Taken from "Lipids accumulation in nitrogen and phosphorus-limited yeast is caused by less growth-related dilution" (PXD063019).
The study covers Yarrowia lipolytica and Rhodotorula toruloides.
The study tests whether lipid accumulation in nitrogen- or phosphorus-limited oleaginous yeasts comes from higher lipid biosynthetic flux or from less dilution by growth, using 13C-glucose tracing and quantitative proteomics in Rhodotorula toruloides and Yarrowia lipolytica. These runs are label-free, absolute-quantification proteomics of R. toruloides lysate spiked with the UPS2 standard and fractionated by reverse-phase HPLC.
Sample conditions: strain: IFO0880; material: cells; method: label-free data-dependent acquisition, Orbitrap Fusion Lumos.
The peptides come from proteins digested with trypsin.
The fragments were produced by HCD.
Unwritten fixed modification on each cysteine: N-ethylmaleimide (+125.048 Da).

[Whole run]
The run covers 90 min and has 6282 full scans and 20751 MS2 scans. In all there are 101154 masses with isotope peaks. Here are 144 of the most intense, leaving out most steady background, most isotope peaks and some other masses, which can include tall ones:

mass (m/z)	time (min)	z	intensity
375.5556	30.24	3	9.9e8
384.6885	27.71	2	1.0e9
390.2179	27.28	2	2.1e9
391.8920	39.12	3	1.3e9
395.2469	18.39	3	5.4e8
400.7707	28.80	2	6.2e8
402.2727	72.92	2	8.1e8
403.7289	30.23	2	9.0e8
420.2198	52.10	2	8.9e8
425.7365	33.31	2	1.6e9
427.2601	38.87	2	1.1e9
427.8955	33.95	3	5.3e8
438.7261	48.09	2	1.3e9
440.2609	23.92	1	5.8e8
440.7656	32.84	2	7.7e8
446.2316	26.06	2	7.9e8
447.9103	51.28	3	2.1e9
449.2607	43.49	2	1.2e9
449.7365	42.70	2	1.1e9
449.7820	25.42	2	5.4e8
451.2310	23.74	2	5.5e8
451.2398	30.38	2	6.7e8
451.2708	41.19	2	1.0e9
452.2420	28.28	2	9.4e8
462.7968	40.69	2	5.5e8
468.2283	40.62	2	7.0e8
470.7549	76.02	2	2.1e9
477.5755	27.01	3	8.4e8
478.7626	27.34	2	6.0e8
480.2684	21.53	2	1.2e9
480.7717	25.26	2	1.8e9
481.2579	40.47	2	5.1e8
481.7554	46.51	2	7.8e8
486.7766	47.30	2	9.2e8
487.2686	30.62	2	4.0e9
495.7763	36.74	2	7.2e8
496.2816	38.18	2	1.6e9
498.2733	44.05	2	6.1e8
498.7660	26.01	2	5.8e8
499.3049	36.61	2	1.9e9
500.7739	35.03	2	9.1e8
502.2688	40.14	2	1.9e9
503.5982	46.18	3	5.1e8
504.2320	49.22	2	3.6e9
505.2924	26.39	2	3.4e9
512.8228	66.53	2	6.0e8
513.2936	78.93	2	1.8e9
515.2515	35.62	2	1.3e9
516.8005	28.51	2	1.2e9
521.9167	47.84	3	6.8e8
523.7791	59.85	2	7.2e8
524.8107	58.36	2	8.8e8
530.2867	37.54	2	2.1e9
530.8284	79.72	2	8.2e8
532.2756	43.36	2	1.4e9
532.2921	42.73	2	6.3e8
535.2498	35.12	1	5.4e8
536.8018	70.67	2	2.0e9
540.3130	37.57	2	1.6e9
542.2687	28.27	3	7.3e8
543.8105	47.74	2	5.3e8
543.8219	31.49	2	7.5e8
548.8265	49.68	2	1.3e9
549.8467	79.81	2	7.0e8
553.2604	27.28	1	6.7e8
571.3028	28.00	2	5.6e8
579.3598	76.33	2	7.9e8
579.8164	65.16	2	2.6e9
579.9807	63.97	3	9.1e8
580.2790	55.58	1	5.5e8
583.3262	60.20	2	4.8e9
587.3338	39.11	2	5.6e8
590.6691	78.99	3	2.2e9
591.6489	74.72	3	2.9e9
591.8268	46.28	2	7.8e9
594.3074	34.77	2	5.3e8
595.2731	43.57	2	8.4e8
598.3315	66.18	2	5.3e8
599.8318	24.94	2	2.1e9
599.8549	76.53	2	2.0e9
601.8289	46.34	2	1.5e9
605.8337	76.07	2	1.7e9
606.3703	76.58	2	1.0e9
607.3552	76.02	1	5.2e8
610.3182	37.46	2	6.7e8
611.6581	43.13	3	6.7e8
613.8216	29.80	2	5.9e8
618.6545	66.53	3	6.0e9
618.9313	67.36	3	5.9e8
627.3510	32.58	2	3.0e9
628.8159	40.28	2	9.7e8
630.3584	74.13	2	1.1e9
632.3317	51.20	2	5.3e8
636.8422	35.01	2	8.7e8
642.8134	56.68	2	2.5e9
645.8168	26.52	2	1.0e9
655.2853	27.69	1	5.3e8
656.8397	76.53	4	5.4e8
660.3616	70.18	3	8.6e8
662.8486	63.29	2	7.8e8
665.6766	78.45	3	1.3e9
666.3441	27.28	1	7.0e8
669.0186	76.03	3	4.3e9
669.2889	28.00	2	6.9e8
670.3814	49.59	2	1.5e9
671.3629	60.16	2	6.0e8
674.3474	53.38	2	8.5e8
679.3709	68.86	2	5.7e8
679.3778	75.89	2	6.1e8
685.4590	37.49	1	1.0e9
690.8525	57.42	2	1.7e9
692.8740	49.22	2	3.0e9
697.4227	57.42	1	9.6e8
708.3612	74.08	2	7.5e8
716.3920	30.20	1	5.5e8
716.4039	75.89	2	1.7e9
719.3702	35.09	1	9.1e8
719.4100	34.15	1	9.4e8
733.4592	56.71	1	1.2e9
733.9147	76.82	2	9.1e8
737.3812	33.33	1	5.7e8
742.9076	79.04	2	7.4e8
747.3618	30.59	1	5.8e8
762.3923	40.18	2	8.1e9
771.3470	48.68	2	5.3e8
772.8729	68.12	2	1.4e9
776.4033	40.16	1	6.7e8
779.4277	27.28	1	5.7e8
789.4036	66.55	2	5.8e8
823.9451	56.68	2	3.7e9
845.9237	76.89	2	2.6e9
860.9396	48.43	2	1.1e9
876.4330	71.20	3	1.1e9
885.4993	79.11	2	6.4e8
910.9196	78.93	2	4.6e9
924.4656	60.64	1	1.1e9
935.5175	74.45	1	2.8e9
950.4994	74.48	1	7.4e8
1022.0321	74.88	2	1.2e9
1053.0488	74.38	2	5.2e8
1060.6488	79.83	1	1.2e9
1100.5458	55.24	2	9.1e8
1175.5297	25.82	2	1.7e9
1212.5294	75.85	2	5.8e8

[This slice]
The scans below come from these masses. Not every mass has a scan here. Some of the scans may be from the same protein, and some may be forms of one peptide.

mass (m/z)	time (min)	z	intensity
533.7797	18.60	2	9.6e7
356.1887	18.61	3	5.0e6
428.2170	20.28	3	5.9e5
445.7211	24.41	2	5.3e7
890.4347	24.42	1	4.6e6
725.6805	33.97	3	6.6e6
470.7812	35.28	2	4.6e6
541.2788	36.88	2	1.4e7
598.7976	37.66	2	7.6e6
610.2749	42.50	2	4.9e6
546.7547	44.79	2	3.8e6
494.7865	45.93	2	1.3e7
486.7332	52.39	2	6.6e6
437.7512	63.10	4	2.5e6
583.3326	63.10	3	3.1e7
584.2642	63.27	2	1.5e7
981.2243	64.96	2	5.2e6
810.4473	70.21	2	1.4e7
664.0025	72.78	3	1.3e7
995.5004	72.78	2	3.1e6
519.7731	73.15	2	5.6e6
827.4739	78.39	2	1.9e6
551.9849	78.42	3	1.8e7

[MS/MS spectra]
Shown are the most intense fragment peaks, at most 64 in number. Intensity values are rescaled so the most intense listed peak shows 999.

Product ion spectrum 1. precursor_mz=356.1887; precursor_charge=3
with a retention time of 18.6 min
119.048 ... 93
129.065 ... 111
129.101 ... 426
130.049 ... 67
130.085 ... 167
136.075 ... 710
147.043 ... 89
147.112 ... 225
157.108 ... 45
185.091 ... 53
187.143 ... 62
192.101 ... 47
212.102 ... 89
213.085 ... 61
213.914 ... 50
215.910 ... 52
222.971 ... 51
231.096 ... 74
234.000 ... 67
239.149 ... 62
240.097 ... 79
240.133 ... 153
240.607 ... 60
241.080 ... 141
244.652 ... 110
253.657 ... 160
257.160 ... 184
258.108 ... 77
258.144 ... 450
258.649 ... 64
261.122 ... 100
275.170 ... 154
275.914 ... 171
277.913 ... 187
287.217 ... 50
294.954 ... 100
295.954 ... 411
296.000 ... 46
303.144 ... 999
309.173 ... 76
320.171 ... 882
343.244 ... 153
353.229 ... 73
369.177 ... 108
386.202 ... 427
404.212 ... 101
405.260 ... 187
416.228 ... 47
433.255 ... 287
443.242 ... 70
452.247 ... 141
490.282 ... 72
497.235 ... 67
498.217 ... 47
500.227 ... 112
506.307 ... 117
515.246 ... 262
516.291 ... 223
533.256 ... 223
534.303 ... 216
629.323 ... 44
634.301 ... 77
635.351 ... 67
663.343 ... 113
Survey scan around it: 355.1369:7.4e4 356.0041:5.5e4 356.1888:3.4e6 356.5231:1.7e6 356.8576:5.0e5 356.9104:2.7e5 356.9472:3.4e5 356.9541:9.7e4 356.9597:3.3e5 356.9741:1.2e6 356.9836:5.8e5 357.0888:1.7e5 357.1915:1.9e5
Proposed sequence: YRLTEEQK, secure, 99%
Assignments: 303.144 (b2-NH3), 320.171 (b2), 136.075 (Imm-Y), 258.144 (y2-NH3), 386.202 (y3-H2O), 129.101 (y1-H2O), 433.255 (b3), 515.246 (y4-H2O), 147.112 (y1), 516.291 (b4-H2O), 533.256 (y4), 534.303 (b4), 405.260 (a3), 257.160 (y2-H2O), 130.085 (y1-NH3), 275.170 (y2), 452.247 (y7(2+)), 506.307 (a4), 663.343 (b5), 404.212 (y3), 240.097 (EQ-H2O internal), 258.108 (EQ internal), 634.301 (y5), 231.096 (TE internal), 443.242 (y7-H2O(2+)), 635.351 (a5), 258.649 (b4-H2O(2+)), 213.085 (TE-H2O internal), 416.228 (b3-NH3)

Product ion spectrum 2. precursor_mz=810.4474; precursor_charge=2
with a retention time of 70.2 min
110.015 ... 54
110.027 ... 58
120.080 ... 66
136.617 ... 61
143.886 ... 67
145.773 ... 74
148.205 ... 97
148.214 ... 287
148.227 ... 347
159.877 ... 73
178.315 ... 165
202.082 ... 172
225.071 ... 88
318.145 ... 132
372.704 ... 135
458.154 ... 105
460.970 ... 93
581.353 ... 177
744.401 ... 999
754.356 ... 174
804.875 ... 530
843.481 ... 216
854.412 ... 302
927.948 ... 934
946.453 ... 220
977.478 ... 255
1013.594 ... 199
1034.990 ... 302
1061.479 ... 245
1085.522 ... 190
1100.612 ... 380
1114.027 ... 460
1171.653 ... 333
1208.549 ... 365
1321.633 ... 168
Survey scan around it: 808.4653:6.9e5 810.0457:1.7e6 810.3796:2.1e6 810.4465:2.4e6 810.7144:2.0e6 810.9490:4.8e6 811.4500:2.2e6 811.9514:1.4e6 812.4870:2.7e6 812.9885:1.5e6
Proposed sequence: YTALASGIVYGIVHR, probable, 90%
Assignments: 744.401 (y6), 1100.612 (y10), 1171.653 (y11), 843.481 (y7), 1013.594 (y9), 581.353 (y5), 318.145 (b3-H2O)
Likely also present: SNGTDVFVTGEIFDSDPAGSERK, charge 3, m/z 810.05; its peaks: 202.082 (b2), 946.453 (y9), 1061.479 (y10), 1208.549 (y11), 1321.633 (y12)

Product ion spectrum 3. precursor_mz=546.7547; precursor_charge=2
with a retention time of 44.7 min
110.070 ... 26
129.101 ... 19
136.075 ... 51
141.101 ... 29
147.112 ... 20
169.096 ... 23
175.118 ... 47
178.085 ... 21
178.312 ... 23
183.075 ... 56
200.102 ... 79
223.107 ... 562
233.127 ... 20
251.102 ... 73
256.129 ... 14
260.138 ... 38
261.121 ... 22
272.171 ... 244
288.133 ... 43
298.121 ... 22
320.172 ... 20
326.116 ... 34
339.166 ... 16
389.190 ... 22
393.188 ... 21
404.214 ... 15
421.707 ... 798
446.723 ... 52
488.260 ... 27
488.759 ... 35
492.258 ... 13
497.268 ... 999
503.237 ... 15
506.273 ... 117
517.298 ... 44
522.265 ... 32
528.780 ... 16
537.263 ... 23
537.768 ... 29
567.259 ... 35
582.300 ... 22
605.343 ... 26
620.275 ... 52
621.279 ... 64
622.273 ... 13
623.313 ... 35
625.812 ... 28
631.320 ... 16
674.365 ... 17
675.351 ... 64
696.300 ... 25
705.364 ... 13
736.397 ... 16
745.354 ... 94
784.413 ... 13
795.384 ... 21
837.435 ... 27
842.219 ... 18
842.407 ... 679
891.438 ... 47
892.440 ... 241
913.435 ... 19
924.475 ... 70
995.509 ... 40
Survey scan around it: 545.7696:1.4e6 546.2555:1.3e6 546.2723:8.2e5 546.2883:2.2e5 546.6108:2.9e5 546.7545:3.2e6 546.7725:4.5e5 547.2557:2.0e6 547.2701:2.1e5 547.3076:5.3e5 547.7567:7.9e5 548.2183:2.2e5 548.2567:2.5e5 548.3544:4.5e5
Proposed sequence: SYPCLQEK, secure, 99%
Assignments: 421.707 (y6(2+)), 842.407 (y6), 223.107 (a2), 745.354 (y5), 251.102 (b2), 136.075 (Imm-Y), 517.298 (y4), 567.259 (PCLQ internal), 326.116 (PC internal), 696.300 (PCLQE internal), 261.121 (YP internal), 298.121 (PC-CO internal), 147.112 (y1), 233.127 (YP-CO internal), 129.101 (y1-H2O), 404.214 (y3), 503.237 (y7(2+))

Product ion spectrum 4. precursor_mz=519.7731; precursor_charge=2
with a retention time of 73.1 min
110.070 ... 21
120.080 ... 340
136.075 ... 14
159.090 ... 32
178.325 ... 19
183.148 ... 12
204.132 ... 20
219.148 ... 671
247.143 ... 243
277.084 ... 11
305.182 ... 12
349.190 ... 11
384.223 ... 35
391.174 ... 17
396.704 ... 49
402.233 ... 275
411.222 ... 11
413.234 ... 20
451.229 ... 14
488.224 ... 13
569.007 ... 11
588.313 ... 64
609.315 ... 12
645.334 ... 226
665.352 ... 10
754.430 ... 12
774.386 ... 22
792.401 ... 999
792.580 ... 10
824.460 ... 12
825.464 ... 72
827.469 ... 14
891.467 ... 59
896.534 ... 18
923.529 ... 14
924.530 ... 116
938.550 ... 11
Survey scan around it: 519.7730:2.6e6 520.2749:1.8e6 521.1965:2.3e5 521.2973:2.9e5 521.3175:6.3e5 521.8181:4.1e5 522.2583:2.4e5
Proposed sequence: FVFGWPTGK, secure, 99%
Assignments: 792.401 (y7), 219.148 (a2), 120.080 (Imm-F), 402.233 (y4), 247.143 (b2), 645.334 (y6), 588.313 (y5), 891.467 (y8), 396.704 (y7(2+)), 384.223 (y4-H2O), 159.090 (Imm-W), 774.386 (y7-H2O), 204.132 (y2), 391.174 (FGW internal), 451.229 (b4), 488.224 (FGWP internal), 305.182 (y3)

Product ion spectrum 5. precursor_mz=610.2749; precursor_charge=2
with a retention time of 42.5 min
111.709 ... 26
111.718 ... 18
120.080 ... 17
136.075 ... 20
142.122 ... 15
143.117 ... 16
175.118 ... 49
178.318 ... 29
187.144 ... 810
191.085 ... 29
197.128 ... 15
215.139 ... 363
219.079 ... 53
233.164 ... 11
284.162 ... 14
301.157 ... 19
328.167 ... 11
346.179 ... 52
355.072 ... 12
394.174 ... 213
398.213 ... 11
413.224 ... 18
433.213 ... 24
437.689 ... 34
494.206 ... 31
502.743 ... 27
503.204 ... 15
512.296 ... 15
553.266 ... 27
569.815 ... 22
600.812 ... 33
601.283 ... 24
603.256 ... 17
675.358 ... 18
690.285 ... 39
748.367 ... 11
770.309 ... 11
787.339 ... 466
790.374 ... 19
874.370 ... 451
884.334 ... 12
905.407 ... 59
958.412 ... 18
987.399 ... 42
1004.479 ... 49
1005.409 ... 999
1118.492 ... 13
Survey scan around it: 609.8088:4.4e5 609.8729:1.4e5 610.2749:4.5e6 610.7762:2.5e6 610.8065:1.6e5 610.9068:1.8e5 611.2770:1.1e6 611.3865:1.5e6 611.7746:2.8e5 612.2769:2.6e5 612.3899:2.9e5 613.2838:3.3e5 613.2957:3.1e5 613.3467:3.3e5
Proposed sequence: TIMSPSCAER, secure, 99%
Assignments: 1005.409 (y8), 187.144 (a2), 787.339 (y6), 874.370 (y7), 215.139 (b2), 394.174 (y6(2+)), 219.079 (MS internal), 346.179 (b3), 175.118 (y1), 987.399 (y8-H2O), 690.285 (y5), 437.689 (y7(2+)), 494.206 (y8-H2O(2+)), 191.085 (MS-CO internal), 433.213 (b4), 603.256 (y4), 197.128 (b2-H2O), 503.204 (y8(2+)), 1118.492 (y9), 328.167 (b3-H2O), 770.309 (y6-NH3)

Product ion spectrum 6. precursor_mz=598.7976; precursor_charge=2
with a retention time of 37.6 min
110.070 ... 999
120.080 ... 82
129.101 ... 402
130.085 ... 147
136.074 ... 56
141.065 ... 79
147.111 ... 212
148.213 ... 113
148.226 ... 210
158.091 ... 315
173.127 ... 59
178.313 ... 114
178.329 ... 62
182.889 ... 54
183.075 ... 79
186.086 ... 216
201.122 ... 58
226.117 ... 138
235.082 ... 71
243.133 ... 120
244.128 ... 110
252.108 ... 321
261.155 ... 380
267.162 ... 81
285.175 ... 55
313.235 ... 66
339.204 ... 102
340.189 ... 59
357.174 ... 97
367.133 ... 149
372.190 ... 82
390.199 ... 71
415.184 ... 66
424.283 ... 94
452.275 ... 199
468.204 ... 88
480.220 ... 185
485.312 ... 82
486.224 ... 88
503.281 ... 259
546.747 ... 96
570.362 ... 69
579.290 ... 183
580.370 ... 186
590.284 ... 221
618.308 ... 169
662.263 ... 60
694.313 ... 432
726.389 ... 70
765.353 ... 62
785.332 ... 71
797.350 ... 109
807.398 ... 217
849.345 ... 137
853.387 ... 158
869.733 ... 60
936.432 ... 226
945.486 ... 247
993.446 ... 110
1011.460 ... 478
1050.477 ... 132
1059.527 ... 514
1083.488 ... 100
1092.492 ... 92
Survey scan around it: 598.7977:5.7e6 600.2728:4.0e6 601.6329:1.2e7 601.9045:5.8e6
Proposed sequence: HNDLVDLENK, secure, 99%
Assignments: 110.070 (Imm-H), 1059.527 (y9), 694.313 (b6), 129.101 (y1-H2O), 261.155 (y2), 252.108 (b2), 503.281 (y4), 945.486 (y8), 936.432 (b8), 590.284 (prec-NH3(2+)), 807.398 (b7), 147.111 (y1), 480.220 (b4), 579.290 (b5), 618.308 (y5), 367.133 (b3), 130.085 (y1-NH3), 1050.477 (b9), 243.133 (LE internal), 244.128 (y2-NH3), 357.174 (LEN internal), 372.190 (y3-H2O), 390.199 (y3), 235.082 (b2-NH3)

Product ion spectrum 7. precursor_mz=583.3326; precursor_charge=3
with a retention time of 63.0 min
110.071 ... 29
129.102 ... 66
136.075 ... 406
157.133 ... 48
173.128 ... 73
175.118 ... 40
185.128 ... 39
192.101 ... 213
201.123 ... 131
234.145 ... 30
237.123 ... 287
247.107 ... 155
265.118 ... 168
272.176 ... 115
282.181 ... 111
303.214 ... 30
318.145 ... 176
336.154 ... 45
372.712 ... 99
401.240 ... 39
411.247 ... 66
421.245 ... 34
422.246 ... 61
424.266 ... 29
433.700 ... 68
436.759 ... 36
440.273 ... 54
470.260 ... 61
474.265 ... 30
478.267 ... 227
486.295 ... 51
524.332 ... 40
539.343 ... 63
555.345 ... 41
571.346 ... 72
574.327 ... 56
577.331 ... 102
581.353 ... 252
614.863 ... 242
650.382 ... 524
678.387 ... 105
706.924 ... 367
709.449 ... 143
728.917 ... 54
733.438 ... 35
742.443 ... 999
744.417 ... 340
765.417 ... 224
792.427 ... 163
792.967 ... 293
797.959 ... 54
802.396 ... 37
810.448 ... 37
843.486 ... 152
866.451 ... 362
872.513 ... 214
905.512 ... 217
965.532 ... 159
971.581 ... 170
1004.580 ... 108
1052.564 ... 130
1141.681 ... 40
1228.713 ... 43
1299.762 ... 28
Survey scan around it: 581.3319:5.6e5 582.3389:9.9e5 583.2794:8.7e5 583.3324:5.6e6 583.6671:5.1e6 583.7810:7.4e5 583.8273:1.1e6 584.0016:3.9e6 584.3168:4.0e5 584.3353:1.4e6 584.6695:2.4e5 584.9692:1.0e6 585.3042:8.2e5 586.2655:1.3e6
Against scan 2, this peptide measures about 128.10 Da heavier. Shifted by that mass: that scan's y5 to 709.449 (y6 here), y6 to 872.513 (y7 here), y7 to 971.581 (y8 here), y9 to 1141.681 (y10 here), y10 to 1228.713 (y11 here).
Proposed sequence: YTALASGIVYGIVHRK, secure, 99%
Assignments: 742.443 (y14(2+)), 650.382 (y12(2+)), 136.075 (Imm-Y), 706.924 (y13(2+)), 792.967 (y15(2+)), 237.123 (a2), 614.863 (y11(2+)), 872.513 (y7), 318.145 (b3-H2O), 971.581 (y8), 265.118 (b2), 247.107 (b2-H2O), 709.449 (y6), 577.331 (prec-H2O(3+)), 571.346 (y10(2+)), 129.102 (y1-H2O), 539.343 (y4), 440.273 (y3), 486.295 (y8(2+)), 157.133 (AL-CO internal), 336.154 (b3), 1228.713 (y11), 1141.681 (y10), 185.128 (AL internal), 436.759 (y7(2+)), 733.438 (y14-H2O(2+)), 303.214 (y2), 110.071 (Imm-H), 1299.762 (y12)

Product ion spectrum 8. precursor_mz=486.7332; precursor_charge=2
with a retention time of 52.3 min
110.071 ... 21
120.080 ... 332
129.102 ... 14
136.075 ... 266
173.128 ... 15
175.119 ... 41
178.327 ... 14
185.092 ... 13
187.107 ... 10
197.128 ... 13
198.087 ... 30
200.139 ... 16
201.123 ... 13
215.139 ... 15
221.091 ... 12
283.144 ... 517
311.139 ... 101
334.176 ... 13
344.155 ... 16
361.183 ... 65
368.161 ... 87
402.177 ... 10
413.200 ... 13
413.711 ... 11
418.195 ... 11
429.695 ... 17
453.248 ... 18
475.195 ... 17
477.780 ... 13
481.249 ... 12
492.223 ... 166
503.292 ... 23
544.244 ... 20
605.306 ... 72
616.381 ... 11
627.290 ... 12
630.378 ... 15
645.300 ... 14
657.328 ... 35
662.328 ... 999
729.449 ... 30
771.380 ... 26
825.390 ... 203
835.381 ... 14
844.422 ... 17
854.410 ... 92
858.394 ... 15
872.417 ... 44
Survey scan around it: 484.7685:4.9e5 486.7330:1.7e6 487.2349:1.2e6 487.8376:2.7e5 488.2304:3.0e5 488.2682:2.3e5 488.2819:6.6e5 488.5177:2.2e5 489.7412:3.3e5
Proposed sequence: FYGLMGER, secure, 99%
Assignments: 662.328 (y6), 283.144 (a2), 120.080 (Imm-F), 136.075 (Imm-Y), 825.390 (y7), 492.223 (y4), 311.139 (b2), 368.161 (b3), 605.306 (y5), 361.183 (y3), 175.119 (y1), 475.195 (y4-NH3), 344.155 (y3-NH3), 645.300 (y6-NH3), 413.200 (y7(2+)), 334.176 (YGL internal), 221.091 (YG internal)

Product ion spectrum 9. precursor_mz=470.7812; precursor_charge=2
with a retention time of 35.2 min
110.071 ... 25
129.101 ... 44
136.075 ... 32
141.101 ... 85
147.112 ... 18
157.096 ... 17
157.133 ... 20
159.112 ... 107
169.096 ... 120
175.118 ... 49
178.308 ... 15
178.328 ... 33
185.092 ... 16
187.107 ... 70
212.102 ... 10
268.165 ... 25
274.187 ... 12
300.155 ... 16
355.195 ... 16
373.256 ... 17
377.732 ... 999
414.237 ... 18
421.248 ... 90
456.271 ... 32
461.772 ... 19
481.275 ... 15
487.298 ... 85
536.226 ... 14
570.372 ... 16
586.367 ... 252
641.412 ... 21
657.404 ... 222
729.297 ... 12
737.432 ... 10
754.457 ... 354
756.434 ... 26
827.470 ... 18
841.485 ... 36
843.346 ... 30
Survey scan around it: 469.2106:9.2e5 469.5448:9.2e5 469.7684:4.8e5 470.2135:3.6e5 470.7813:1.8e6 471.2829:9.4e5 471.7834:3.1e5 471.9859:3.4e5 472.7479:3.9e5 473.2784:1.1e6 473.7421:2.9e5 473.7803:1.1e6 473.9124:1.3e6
Proposed sequence: VSPAVNVVR, secure, 99%
Assignments: 377.732 (y7(2+)), 754.457 (y7), 586.367 (y5), 657.404 (y6), 169.096 (b2-H2O), 159.112 (a2), 421.248 (y8(2+)), 487.298 (y4), 187.107 (b2), 175.118 (y1), 841.485 (y8), 268.165 (PAV internal), 461.772 (prec-H2O(2+)), 157.096 (SP-CO internal), 373.256 (y3), 185.092 (SP internal), 355.195 (b4), 481.275 (PAVNV internal), 274.187 (y2), 737.432 (y7-NH3)

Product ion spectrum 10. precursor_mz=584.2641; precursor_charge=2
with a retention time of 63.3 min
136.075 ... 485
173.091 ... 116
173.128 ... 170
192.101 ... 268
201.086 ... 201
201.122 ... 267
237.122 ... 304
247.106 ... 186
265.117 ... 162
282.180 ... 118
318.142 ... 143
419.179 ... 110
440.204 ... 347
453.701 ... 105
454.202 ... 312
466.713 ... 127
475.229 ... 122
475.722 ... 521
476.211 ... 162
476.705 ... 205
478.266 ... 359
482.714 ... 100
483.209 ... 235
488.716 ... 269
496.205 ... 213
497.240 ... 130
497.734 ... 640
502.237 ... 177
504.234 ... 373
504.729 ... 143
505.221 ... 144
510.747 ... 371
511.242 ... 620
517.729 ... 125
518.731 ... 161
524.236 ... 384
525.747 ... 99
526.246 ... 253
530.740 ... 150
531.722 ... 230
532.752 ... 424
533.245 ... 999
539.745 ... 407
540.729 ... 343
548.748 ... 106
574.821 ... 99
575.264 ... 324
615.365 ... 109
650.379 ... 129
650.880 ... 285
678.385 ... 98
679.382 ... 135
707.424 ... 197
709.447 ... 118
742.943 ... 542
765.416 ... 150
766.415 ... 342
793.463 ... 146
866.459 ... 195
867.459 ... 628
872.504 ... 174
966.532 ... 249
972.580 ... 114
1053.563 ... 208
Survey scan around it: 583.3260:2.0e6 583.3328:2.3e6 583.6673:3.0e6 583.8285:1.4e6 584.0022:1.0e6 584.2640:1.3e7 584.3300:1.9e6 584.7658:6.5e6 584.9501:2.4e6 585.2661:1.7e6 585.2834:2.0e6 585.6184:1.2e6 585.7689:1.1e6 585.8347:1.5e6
Proposed sequence: unassigned

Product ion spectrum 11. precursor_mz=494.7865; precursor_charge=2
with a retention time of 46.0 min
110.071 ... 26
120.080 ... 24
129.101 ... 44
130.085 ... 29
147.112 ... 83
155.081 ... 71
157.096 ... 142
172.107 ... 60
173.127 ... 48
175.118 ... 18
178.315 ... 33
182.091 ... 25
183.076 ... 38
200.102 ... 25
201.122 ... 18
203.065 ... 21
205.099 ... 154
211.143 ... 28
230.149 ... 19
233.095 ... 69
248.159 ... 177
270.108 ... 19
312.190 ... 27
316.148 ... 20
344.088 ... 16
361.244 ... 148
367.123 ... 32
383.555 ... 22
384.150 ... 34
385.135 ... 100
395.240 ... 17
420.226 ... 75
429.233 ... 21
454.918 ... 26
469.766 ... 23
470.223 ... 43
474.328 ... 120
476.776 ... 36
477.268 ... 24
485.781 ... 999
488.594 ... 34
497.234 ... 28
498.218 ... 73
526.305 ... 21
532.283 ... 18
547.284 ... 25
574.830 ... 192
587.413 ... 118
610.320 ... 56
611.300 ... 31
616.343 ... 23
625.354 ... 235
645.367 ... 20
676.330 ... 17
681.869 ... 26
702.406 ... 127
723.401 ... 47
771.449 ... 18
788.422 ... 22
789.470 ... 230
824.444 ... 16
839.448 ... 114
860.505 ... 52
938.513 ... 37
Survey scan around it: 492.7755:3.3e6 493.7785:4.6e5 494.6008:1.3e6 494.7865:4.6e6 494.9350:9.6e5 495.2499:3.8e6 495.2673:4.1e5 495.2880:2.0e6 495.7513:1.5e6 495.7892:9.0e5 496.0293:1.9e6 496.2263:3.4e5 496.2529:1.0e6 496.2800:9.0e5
Proposed sequence: QASDLLLTK, secure, 99%
Assignments: 485.781 (prec-H2O(2+)), 789.470 (y7), 248.159 (y2), 361.244 (y3), 474.328 (y4), 587.413 (y5), 385.135 (b4-NH3), 147.112 (y1), 498.218 (b5-NH3), 172.107 (a2), 610.320 (b6-H2O), 860.505 (y8), 723.401 (b7-H2O), 129.101 (y1-H2O), 183.076 (b2-NH3), 384.150 (b4-H2O), 611.300 (b6-NH3), 130.085 (y1-NH3), 497.234 (b5-H2O), 200.102 (b2), 182.091 (b2-H2O), 203.065 (SD internal), 429.233 (SDLL internal), 316.148 (SDL internal), 270.108 (b3-NH3), 230.149 (y2-H2O), 771.449 (y7-H2O), 395.240 (y7(2+)), 824.444 (b8-H2O)

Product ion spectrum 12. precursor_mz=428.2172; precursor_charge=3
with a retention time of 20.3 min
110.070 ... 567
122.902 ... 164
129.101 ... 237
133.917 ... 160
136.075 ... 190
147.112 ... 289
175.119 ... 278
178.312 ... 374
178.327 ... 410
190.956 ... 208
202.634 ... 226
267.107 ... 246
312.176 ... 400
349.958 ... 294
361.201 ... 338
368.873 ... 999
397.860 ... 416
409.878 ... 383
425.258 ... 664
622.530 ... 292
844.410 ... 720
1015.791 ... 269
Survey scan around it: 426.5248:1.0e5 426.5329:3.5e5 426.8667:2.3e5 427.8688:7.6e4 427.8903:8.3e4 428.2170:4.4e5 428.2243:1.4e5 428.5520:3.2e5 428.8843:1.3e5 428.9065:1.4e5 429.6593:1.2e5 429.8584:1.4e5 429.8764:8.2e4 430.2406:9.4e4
Proposed sequence: unassigned

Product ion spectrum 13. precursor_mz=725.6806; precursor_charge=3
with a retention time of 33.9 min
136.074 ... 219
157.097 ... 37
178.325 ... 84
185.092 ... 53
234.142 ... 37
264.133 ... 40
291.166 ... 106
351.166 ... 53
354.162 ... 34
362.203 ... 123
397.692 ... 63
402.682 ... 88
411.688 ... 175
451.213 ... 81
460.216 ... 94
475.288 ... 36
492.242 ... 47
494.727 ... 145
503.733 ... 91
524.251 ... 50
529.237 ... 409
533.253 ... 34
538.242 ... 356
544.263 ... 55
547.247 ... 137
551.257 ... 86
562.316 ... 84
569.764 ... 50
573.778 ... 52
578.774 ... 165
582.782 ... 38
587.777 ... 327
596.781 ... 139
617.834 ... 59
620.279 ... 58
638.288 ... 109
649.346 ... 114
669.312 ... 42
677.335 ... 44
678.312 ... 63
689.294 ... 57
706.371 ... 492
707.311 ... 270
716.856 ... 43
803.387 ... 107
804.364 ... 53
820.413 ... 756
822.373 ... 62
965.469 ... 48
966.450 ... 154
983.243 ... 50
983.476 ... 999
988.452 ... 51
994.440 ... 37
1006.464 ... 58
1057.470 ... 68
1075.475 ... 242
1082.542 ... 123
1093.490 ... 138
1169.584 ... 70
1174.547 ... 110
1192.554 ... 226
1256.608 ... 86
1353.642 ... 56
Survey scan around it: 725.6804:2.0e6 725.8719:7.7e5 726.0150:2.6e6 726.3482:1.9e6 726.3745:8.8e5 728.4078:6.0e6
Proposed sequence: SPASHASSPPSSVYNGSSLAGSK, secure, 99%
Assignments: 983.476 (y10), 820.413 (y9), 706.371 (y8), 538.242 (b12-H2O(2+)), 587.777 (b13-H2O(2+)), 707.311 (b8-H2O), 1075.475 (b12-H2O), 1192.554 (b13), 136.074 (Imm-Y), 411.688 (b9(2+)), 966.450 (y10-NH3), 494.727 (b11-H2O(2+)), 596.781 (b13(2+)), 1093.490 (b12), 547.247 (b12(2+)), 1082.542 (y11), 362.203 (y4), 649.346 (y7), 1174.547 (b13-H2O), 638.288 (b7), 803.387 (y9-NH3), 291.166 (y3), 460.216 (b10(2+)), 503.733 (b11(2+)), 402.682 (b9-H2O(2+)), 551.257 (b6), 1256.608 (y13), 562.316 (y6), 451.213 (b10-H2O(2+)), 1169.584 (y12), 678.312 (b14(2+)), 822.373 (b9), 620.279 (b7-H2O), 1006.464 (b11), 804.364 (b9-H2O), 185.092 (b2), 988.452 (b11-H2O), 965.469 (y10-H2O), 492.242 (y10(2+)), 677.335 (y14(2+)), 716.856 (y15-H2O(2+)), 669.312 (b14-H2O(2+)), 234.142 (y2), 157.097 (a2), 475.288 (y5), 354.162 (b8-H2O(2+))

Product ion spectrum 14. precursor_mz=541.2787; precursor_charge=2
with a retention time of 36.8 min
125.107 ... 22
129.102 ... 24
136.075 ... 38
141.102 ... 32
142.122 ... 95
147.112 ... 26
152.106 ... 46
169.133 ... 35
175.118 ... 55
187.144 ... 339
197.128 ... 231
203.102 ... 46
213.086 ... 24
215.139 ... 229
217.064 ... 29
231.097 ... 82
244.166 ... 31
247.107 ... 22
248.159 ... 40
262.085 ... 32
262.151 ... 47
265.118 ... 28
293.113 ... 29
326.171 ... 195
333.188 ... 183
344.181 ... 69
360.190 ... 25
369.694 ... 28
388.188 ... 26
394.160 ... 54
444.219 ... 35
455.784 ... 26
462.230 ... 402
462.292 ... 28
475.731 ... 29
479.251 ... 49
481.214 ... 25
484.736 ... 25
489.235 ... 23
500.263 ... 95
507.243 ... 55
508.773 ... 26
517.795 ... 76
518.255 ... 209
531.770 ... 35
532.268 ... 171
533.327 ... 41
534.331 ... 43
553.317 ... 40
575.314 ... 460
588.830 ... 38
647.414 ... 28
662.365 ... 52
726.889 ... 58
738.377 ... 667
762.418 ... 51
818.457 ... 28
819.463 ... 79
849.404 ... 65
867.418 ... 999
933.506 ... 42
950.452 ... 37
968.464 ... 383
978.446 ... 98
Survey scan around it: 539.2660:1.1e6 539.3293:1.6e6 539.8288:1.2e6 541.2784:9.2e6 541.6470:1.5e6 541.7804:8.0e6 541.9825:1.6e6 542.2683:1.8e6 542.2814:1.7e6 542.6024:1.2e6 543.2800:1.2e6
Proposed sequence: LTEYIEASR, secure, 99%
Assignments: 867.418 (y7), 738.377 (y6), 575.314 (y5), 462.230 (y4), 968.464 (y8), 187.144 (a2), 197.128 (b2-H2O), 215.139 (b2), 326.171 (b3-H2O), 333.188 (y3), 532.268 (prec-H2O(2+)), 231.097 (TE internal), 344.181 (b3), 849.404 (y7-H2O), 507.243 (b4), 175.118 (y1), 394.160 (TEY internal), 479.251 (a4), 262.151 (y2), 203.102 (TE-CO internal), 136.075 (Imm-Y), 950.452 (y8-H2O), 444.219 (y4-H2O), 475.731 (y8-H2O(2+)), 293.113 (EY internal), 265.118 (EY-CO internal), 369.694 (y6(2+)), 484.736 (y8(2+)), 213.086 (TE-H2O internal), 489.235 (b4-H2O)

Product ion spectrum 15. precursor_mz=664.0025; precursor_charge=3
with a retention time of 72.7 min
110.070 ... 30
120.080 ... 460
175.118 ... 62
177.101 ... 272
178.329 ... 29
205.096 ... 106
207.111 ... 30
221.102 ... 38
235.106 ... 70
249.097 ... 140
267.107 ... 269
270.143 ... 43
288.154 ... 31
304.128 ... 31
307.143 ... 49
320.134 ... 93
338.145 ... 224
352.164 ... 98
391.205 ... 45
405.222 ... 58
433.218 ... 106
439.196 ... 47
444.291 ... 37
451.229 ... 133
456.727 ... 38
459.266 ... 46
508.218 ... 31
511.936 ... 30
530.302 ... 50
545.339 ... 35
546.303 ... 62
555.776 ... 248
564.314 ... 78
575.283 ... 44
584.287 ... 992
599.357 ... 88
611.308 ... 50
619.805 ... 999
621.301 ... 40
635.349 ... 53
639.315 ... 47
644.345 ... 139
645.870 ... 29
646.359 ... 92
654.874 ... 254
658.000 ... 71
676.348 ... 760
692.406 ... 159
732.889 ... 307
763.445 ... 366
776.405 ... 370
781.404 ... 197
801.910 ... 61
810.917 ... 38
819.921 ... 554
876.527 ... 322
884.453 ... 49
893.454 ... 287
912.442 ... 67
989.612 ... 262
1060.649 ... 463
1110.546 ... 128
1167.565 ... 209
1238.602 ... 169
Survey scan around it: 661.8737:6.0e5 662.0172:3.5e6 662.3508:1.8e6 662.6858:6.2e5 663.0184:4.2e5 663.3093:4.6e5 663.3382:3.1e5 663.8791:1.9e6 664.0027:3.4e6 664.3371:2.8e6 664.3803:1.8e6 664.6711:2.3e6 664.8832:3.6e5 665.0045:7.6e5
Proposed sequence: GFFSSLIAGPTMHNAGVQR, secure, 99%
Assignments: 619.805 (y12(2+)), 584.287 (y11(2+)), 676.348 (y13(2+)), 819.921 (y16(2+)), 120.080 (Imm-F), 776.405 (y15(2+)), 732.889 (y14(2+)), 893.454 (y17(2+)), 177.101 (a2), 555.776 (y10(2+)), 1167.565 (y11), 781.404 (y7), 1238.602 (y12), 644.345 (y6), 1110.546 (y10), 205.096 (b2), 352.164 (b3), 658.000 (prec-H2O(3+)), 235.106 (FS internal), 912.442 (y8), 175.118 (y1), 530.302 (y5), 884.453 (y17-H2O(2+)), 439.196 (b4), 639.315 (b6), 459.266 (y4), 391.205 (y7(2+)), 575.283 (y11-H2O(2+)), 270.143 (SSL-H2O internal), 621.301 (b6-H2O), 810.917 (y16-H2O(2+)), 456.727 (y8(2+)), 508.218 (b5-H2O), 288.154 (SSL internal), 207.111 (FS-CO internal), 110.070 (Imm-H)

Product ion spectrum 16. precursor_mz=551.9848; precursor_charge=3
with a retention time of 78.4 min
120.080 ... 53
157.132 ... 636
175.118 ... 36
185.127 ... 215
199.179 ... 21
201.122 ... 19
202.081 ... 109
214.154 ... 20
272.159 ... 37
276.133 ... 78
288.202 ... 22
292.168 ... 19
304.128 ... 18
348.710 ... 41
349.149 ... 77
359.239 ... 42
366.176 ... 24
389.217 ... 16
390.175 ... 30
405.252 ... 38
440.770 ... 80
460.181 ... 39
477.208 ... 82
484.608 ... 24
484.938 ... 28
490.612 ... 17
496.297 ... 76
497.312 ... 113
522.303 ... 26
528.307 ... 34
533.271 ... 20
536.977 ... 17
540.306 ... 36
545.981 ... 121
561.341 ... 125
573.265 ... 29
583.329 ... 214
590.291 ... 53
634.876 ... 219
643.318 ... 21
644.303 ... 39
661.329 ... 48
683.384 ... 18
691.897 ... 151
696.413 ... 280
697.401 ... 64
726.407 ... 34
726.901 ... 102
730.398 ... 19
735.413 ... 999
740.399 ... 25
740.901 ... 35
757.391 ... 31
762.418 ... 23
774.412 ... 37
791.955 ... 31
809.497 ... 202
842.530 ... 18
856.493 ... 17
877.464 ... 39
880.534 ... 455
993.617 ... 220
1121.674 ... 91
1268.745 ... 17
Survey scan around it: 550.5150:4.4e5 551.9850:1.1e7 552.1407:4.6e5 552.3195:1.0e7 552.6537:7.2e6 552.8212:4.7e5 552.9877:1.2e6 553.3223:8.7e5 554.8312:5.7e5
Proposed sequence: ALSNFQIAILSHALR, secure, 99%
Assignments: 735.413 (y13(2+)), 157.132 (a2), 880.534 (y8), 696.413 (y6), 993.617 (y9), 634.876 (y11(2+)), 185.127 (b2), 583.329 (y5), 809.497 (y7), 691.897 (y12(2+)), 561.341 (y10(2+)), 545.981 (prec-H2O(3+)), 497.312 (y9(2+)), 202.081 (SN internal), 726.901 (y13-NH3(2+)), 1121.674 (y10), 477.208 (SNFQ internal), 440.770 (y8(2+)), 276.133 (FQ internal), 349.149 (SNF internal), 496.297 (y4), 120.080 (Imm-F), 661.329 (b6), 359.239 (y3), 348.710 (y6(2+)), 644.303 (b6-NH3), 405.252 (y7(2+)), 272.159 (b3), 774.412 (b7), 175.118 (y1), 726.407 (y13-H2O(2+)), 528.307 (y14(3+)), 791.955 (y14(2+)), 757.391 (b7-NH3), 390.175 (NFQ internal), 288.202 (y2), 643.318 (b6-H2O), 533.271 (b5), 292.168 (y5(2+)), 201.122 (LS internal), 683.384 (y12-NH3(2+)), 1268.745 (y11), 490.612 (y13(3+)), 389.217 (FQI internal)

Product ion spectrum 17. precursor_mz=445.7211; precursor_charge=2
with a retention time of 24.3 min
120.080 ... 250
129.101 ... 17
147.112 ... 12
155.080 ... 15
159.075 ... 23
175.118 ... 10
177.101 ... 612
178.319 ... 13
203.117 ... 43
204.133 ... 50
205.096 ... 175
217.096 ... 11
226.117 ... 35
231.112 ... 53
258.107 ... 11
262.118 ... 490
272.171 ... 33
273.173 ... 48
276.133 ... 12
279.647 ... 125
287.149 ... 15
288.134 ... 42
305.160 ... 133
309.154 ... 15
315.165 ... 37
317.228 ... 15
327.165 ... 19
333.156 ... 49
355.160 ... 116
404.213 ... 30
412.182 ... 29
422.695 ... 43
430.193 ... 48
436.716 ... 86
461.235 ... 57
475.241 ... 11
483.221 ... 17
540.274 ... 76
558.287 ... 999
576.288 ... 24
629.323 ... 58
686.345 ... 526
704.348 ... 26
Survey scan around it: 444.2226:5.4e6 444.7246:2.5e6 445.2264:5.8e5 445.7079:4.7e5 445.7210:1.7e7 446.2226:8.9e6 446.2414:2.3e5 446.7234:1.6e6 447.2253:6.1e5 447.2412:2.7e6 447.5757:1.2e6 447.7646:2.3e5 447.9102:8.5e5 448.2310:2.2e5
Proposed sequence: GFGAPGAEGK, secure, 99%
Assignments: 558.287 (y6), 177.101 (a2), 686.345 (y8), 262.118 (b3), 120.080 (Imm-F), 205.096 (b2), 305.160 (a4), 279.647 (y6(2+)), 355.160 (PGAE internal), 436.716 (prec-H2O(2+)), 540.274 (y6-H2O), 629.323 (y7), 461.235 (y5), 204.133 (y2), 333.156 (b4), 315.165 (y7(2+)), 226.117 (GAP internal), 404.213 (y4), 412.182 (PGAEG internal), 129.101 (y1-H2O), 155.080 (PG internal), 276.133 (FGA internal), 147.112 (y1), 258.107 (GAE internal)

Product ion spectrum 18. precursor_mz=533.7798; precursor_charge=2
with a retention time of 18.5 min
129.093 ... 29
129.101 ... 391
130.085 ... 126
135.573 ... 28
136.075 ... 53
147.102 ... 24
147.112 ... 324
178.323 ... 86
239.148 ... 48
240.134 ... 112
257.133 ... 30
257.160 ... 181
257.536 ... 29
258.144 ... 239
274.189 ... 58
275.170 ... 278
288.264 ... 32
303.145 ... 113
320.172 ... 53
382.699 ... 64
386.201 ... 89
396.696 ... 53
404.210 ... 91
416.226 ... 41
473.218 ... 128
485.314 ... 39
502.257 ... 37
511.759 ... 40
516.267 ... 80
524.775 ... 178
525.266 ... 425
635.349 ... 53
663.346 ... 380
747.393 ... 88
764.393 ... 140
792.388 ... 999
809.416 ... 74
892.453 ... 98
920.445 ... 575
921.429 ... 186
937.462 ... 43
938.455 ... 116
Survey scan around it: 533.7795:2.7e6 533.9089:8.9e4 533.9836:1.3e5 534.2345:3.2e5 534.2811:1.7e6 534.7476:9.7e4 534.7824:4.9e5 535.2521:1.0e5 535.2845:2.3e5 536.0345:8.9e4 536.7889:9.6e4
Same neutral mass as scan 1, at another charge and at about the same time. Shared peaks include scan 1's b2, b5, y1, y2 and y3.
Proposed sequence: YRLTEEQK, probable, 90%
Assignments: 792.388 (b6), 920.445 (b7), 525.266 (prec-NH3(2+)), 129.101 (y1-H2O), 663.346 (b5), 147.112 (y1), 275.170 (y2), 258.144 (y2-NH3), 257.160 (y2-H2O), 524.775 (prec-H2O(2+)), 764.393 (a6), 130.085 (y1-NH3), 303.145 (b2-NH3), 892.453 (a7), 404.210 (y3), 386.201 (y3-H2O), 747.393 (y6), 396.696 (b6(2+)), 635.349 (a5), 320.172 (b2), 136.075 (Imm-Y), 416.226 (b3-NH3)

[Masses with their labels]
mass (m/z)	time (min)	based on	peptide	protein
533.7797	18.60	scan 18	YRLTEEQK	Phosphotransferase (A0A0K3C5R0)
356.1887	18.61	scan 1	YRLTEEQK	Phosphotransferase (A0A0K3C5R0)
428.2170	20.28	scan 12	unassigned	-
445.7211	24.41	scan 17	GFGAPGAEGK	Phosphotransferase (A0A0K3C5R0)
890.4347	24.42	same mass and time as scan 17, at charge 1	GFGAPGAEGK	Phosphotransferase (A0A0K3C5R0)
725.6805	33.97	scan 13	SPASHASSPPSSVYNGSSLAGSK	BY PROTMAP: gi|472585609|gb|EMS23160.1| regulatory protein Ral2 [Rhodosporidium toruloides NP11] gi|647400705|emb|CDR46396.1| RHTO0S12e04038g1_1 [Rhodosporidium toruloides] (A0A0K3CNW6)
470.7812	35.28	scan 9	VSPAVNVVR	ATP synthase F(0) complex subunit e, mitochondrial (A0A511K8S9)
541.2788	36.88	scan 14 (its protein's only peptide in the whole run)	LTEYIEASR	glucan 1,4-alpha-glucosidase (A0A2T0A8P9) (rests on one peptide)
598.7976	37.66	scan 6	HNDLVDLENK	5-aminolevulinate synthase (A0A0K3CB84)
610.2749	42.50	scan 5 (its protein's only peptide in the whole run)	TIMSPSCAER	DNA damage-inducible protein 1 (A0A0K3C6L5) (rests on one peptide)
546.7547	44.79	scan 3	SYPCLQEK	Phosphotransferase (A0A0K3C5R0)
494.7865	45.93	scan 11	QASDLLLTK	5-aminolevulinate synthase (A0A0K3CB84)
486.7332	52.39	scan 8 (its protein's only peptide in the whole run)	FYGLMGER	BY PROTMAP: gi|647398784|emb|CDR43018.1| RHTO0S07e06656g1_1 [Rhodosporidium toruloides] (A0A0K3CHK0) (rests on one peptide)
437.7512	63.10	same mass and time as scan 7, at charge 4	YTALASGIVYGIVHRK	ATP synthase F(0) complex subunit e, mitochondrial (A0A511K8S9)
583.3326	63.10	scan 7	YTALASGIVYGIVHRK	ATP synthase F(0) complex subunit e, mitochondrial (A0A511K8S9)
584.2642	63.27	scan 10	unassigned	-
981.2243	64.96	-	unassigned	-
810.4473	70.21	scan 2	YTALASGIVYGIVHR	ATP synthase F(0) complex subunit e, mitochondrial (A0A511K8S9)
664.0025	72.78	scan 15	GFFSSLIAGPTMHNAGVQR	BY PROTMAP: gi|472585609|gb|EMS23160.1| regulatory protein Ral2 [Rhodosporidium toruloides NP11] gi|647400705|emb|CDR46396.1| RHTO0S12e04038g1_1 [Rhodosporidium toruloides] (A0A0K3CNW6)
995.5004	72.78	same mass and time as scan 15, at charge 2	GFFSSLIAGPTMHNAGVQR	BY PROTMAP: gi|472585609|gb|EMS23160.1| regulatory protein Ral2 [Rhodosporidium toruloides NP11] gi|647400705|emb|CDR46396.1| RHTO0S12e04038g1_1 [Rhodosporidium toruloides] (A0A0K3CNW6)
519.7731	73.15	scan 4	FVFGWPTGK	Phosphotransferase (A0A0K3C5R0)
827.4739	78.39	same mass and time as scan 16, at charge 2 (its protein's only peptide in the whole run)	ALSNFQIAILSHALR	Putative nucleus protein (A0A0K3CMQ2) (rests on one peptide)
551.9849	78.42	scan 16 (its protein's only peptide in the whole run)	ALSNFQIAILSHALR	Putative nucleus protein (A0A0K3CMQ2) (rests on one peptide)

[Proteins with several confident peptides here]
- Scans 1, 3, 4, 17 and 18: 4 peptides of Phosphotransferase (FGENESH: predicted gene_2.69, A0A0K3C5R0). These scans cover residues 106-114, 149-156, 199-206 and 218-227 of its 525 residues.
- Scans 2, 7 and 9: 3 peptides of ATP synthase F(0) complex subunit e, mitochondrial (Rt10032_c02g0764, A0A511K8S9). These scans cover residues 2-26 of its 124 residues.
- Scans 6 and 11: 2 peptides of 5-aminolevulinate synthase (FGENESH: predicted gene_1.272, A0A0K3CB84). These scans cover residues 325-334 and 519-527 of its 646 residues.
- Scans 13 and 15: 2 peptides of BY PROTMAP: gi|472585609|gb|EMS23160.1| regulatory protein Ral2 [Rhodosporidium toruloides NP11] gi|647400705|emb|CDR46396.1| RHTO0S12e04038g1_1 [Rhodosporidium toruloides] (FGENESH: predicted gene_14.99, A0A0K3CNW6). These scans cover residues 685-707 and 946-964 of its 1018 residues.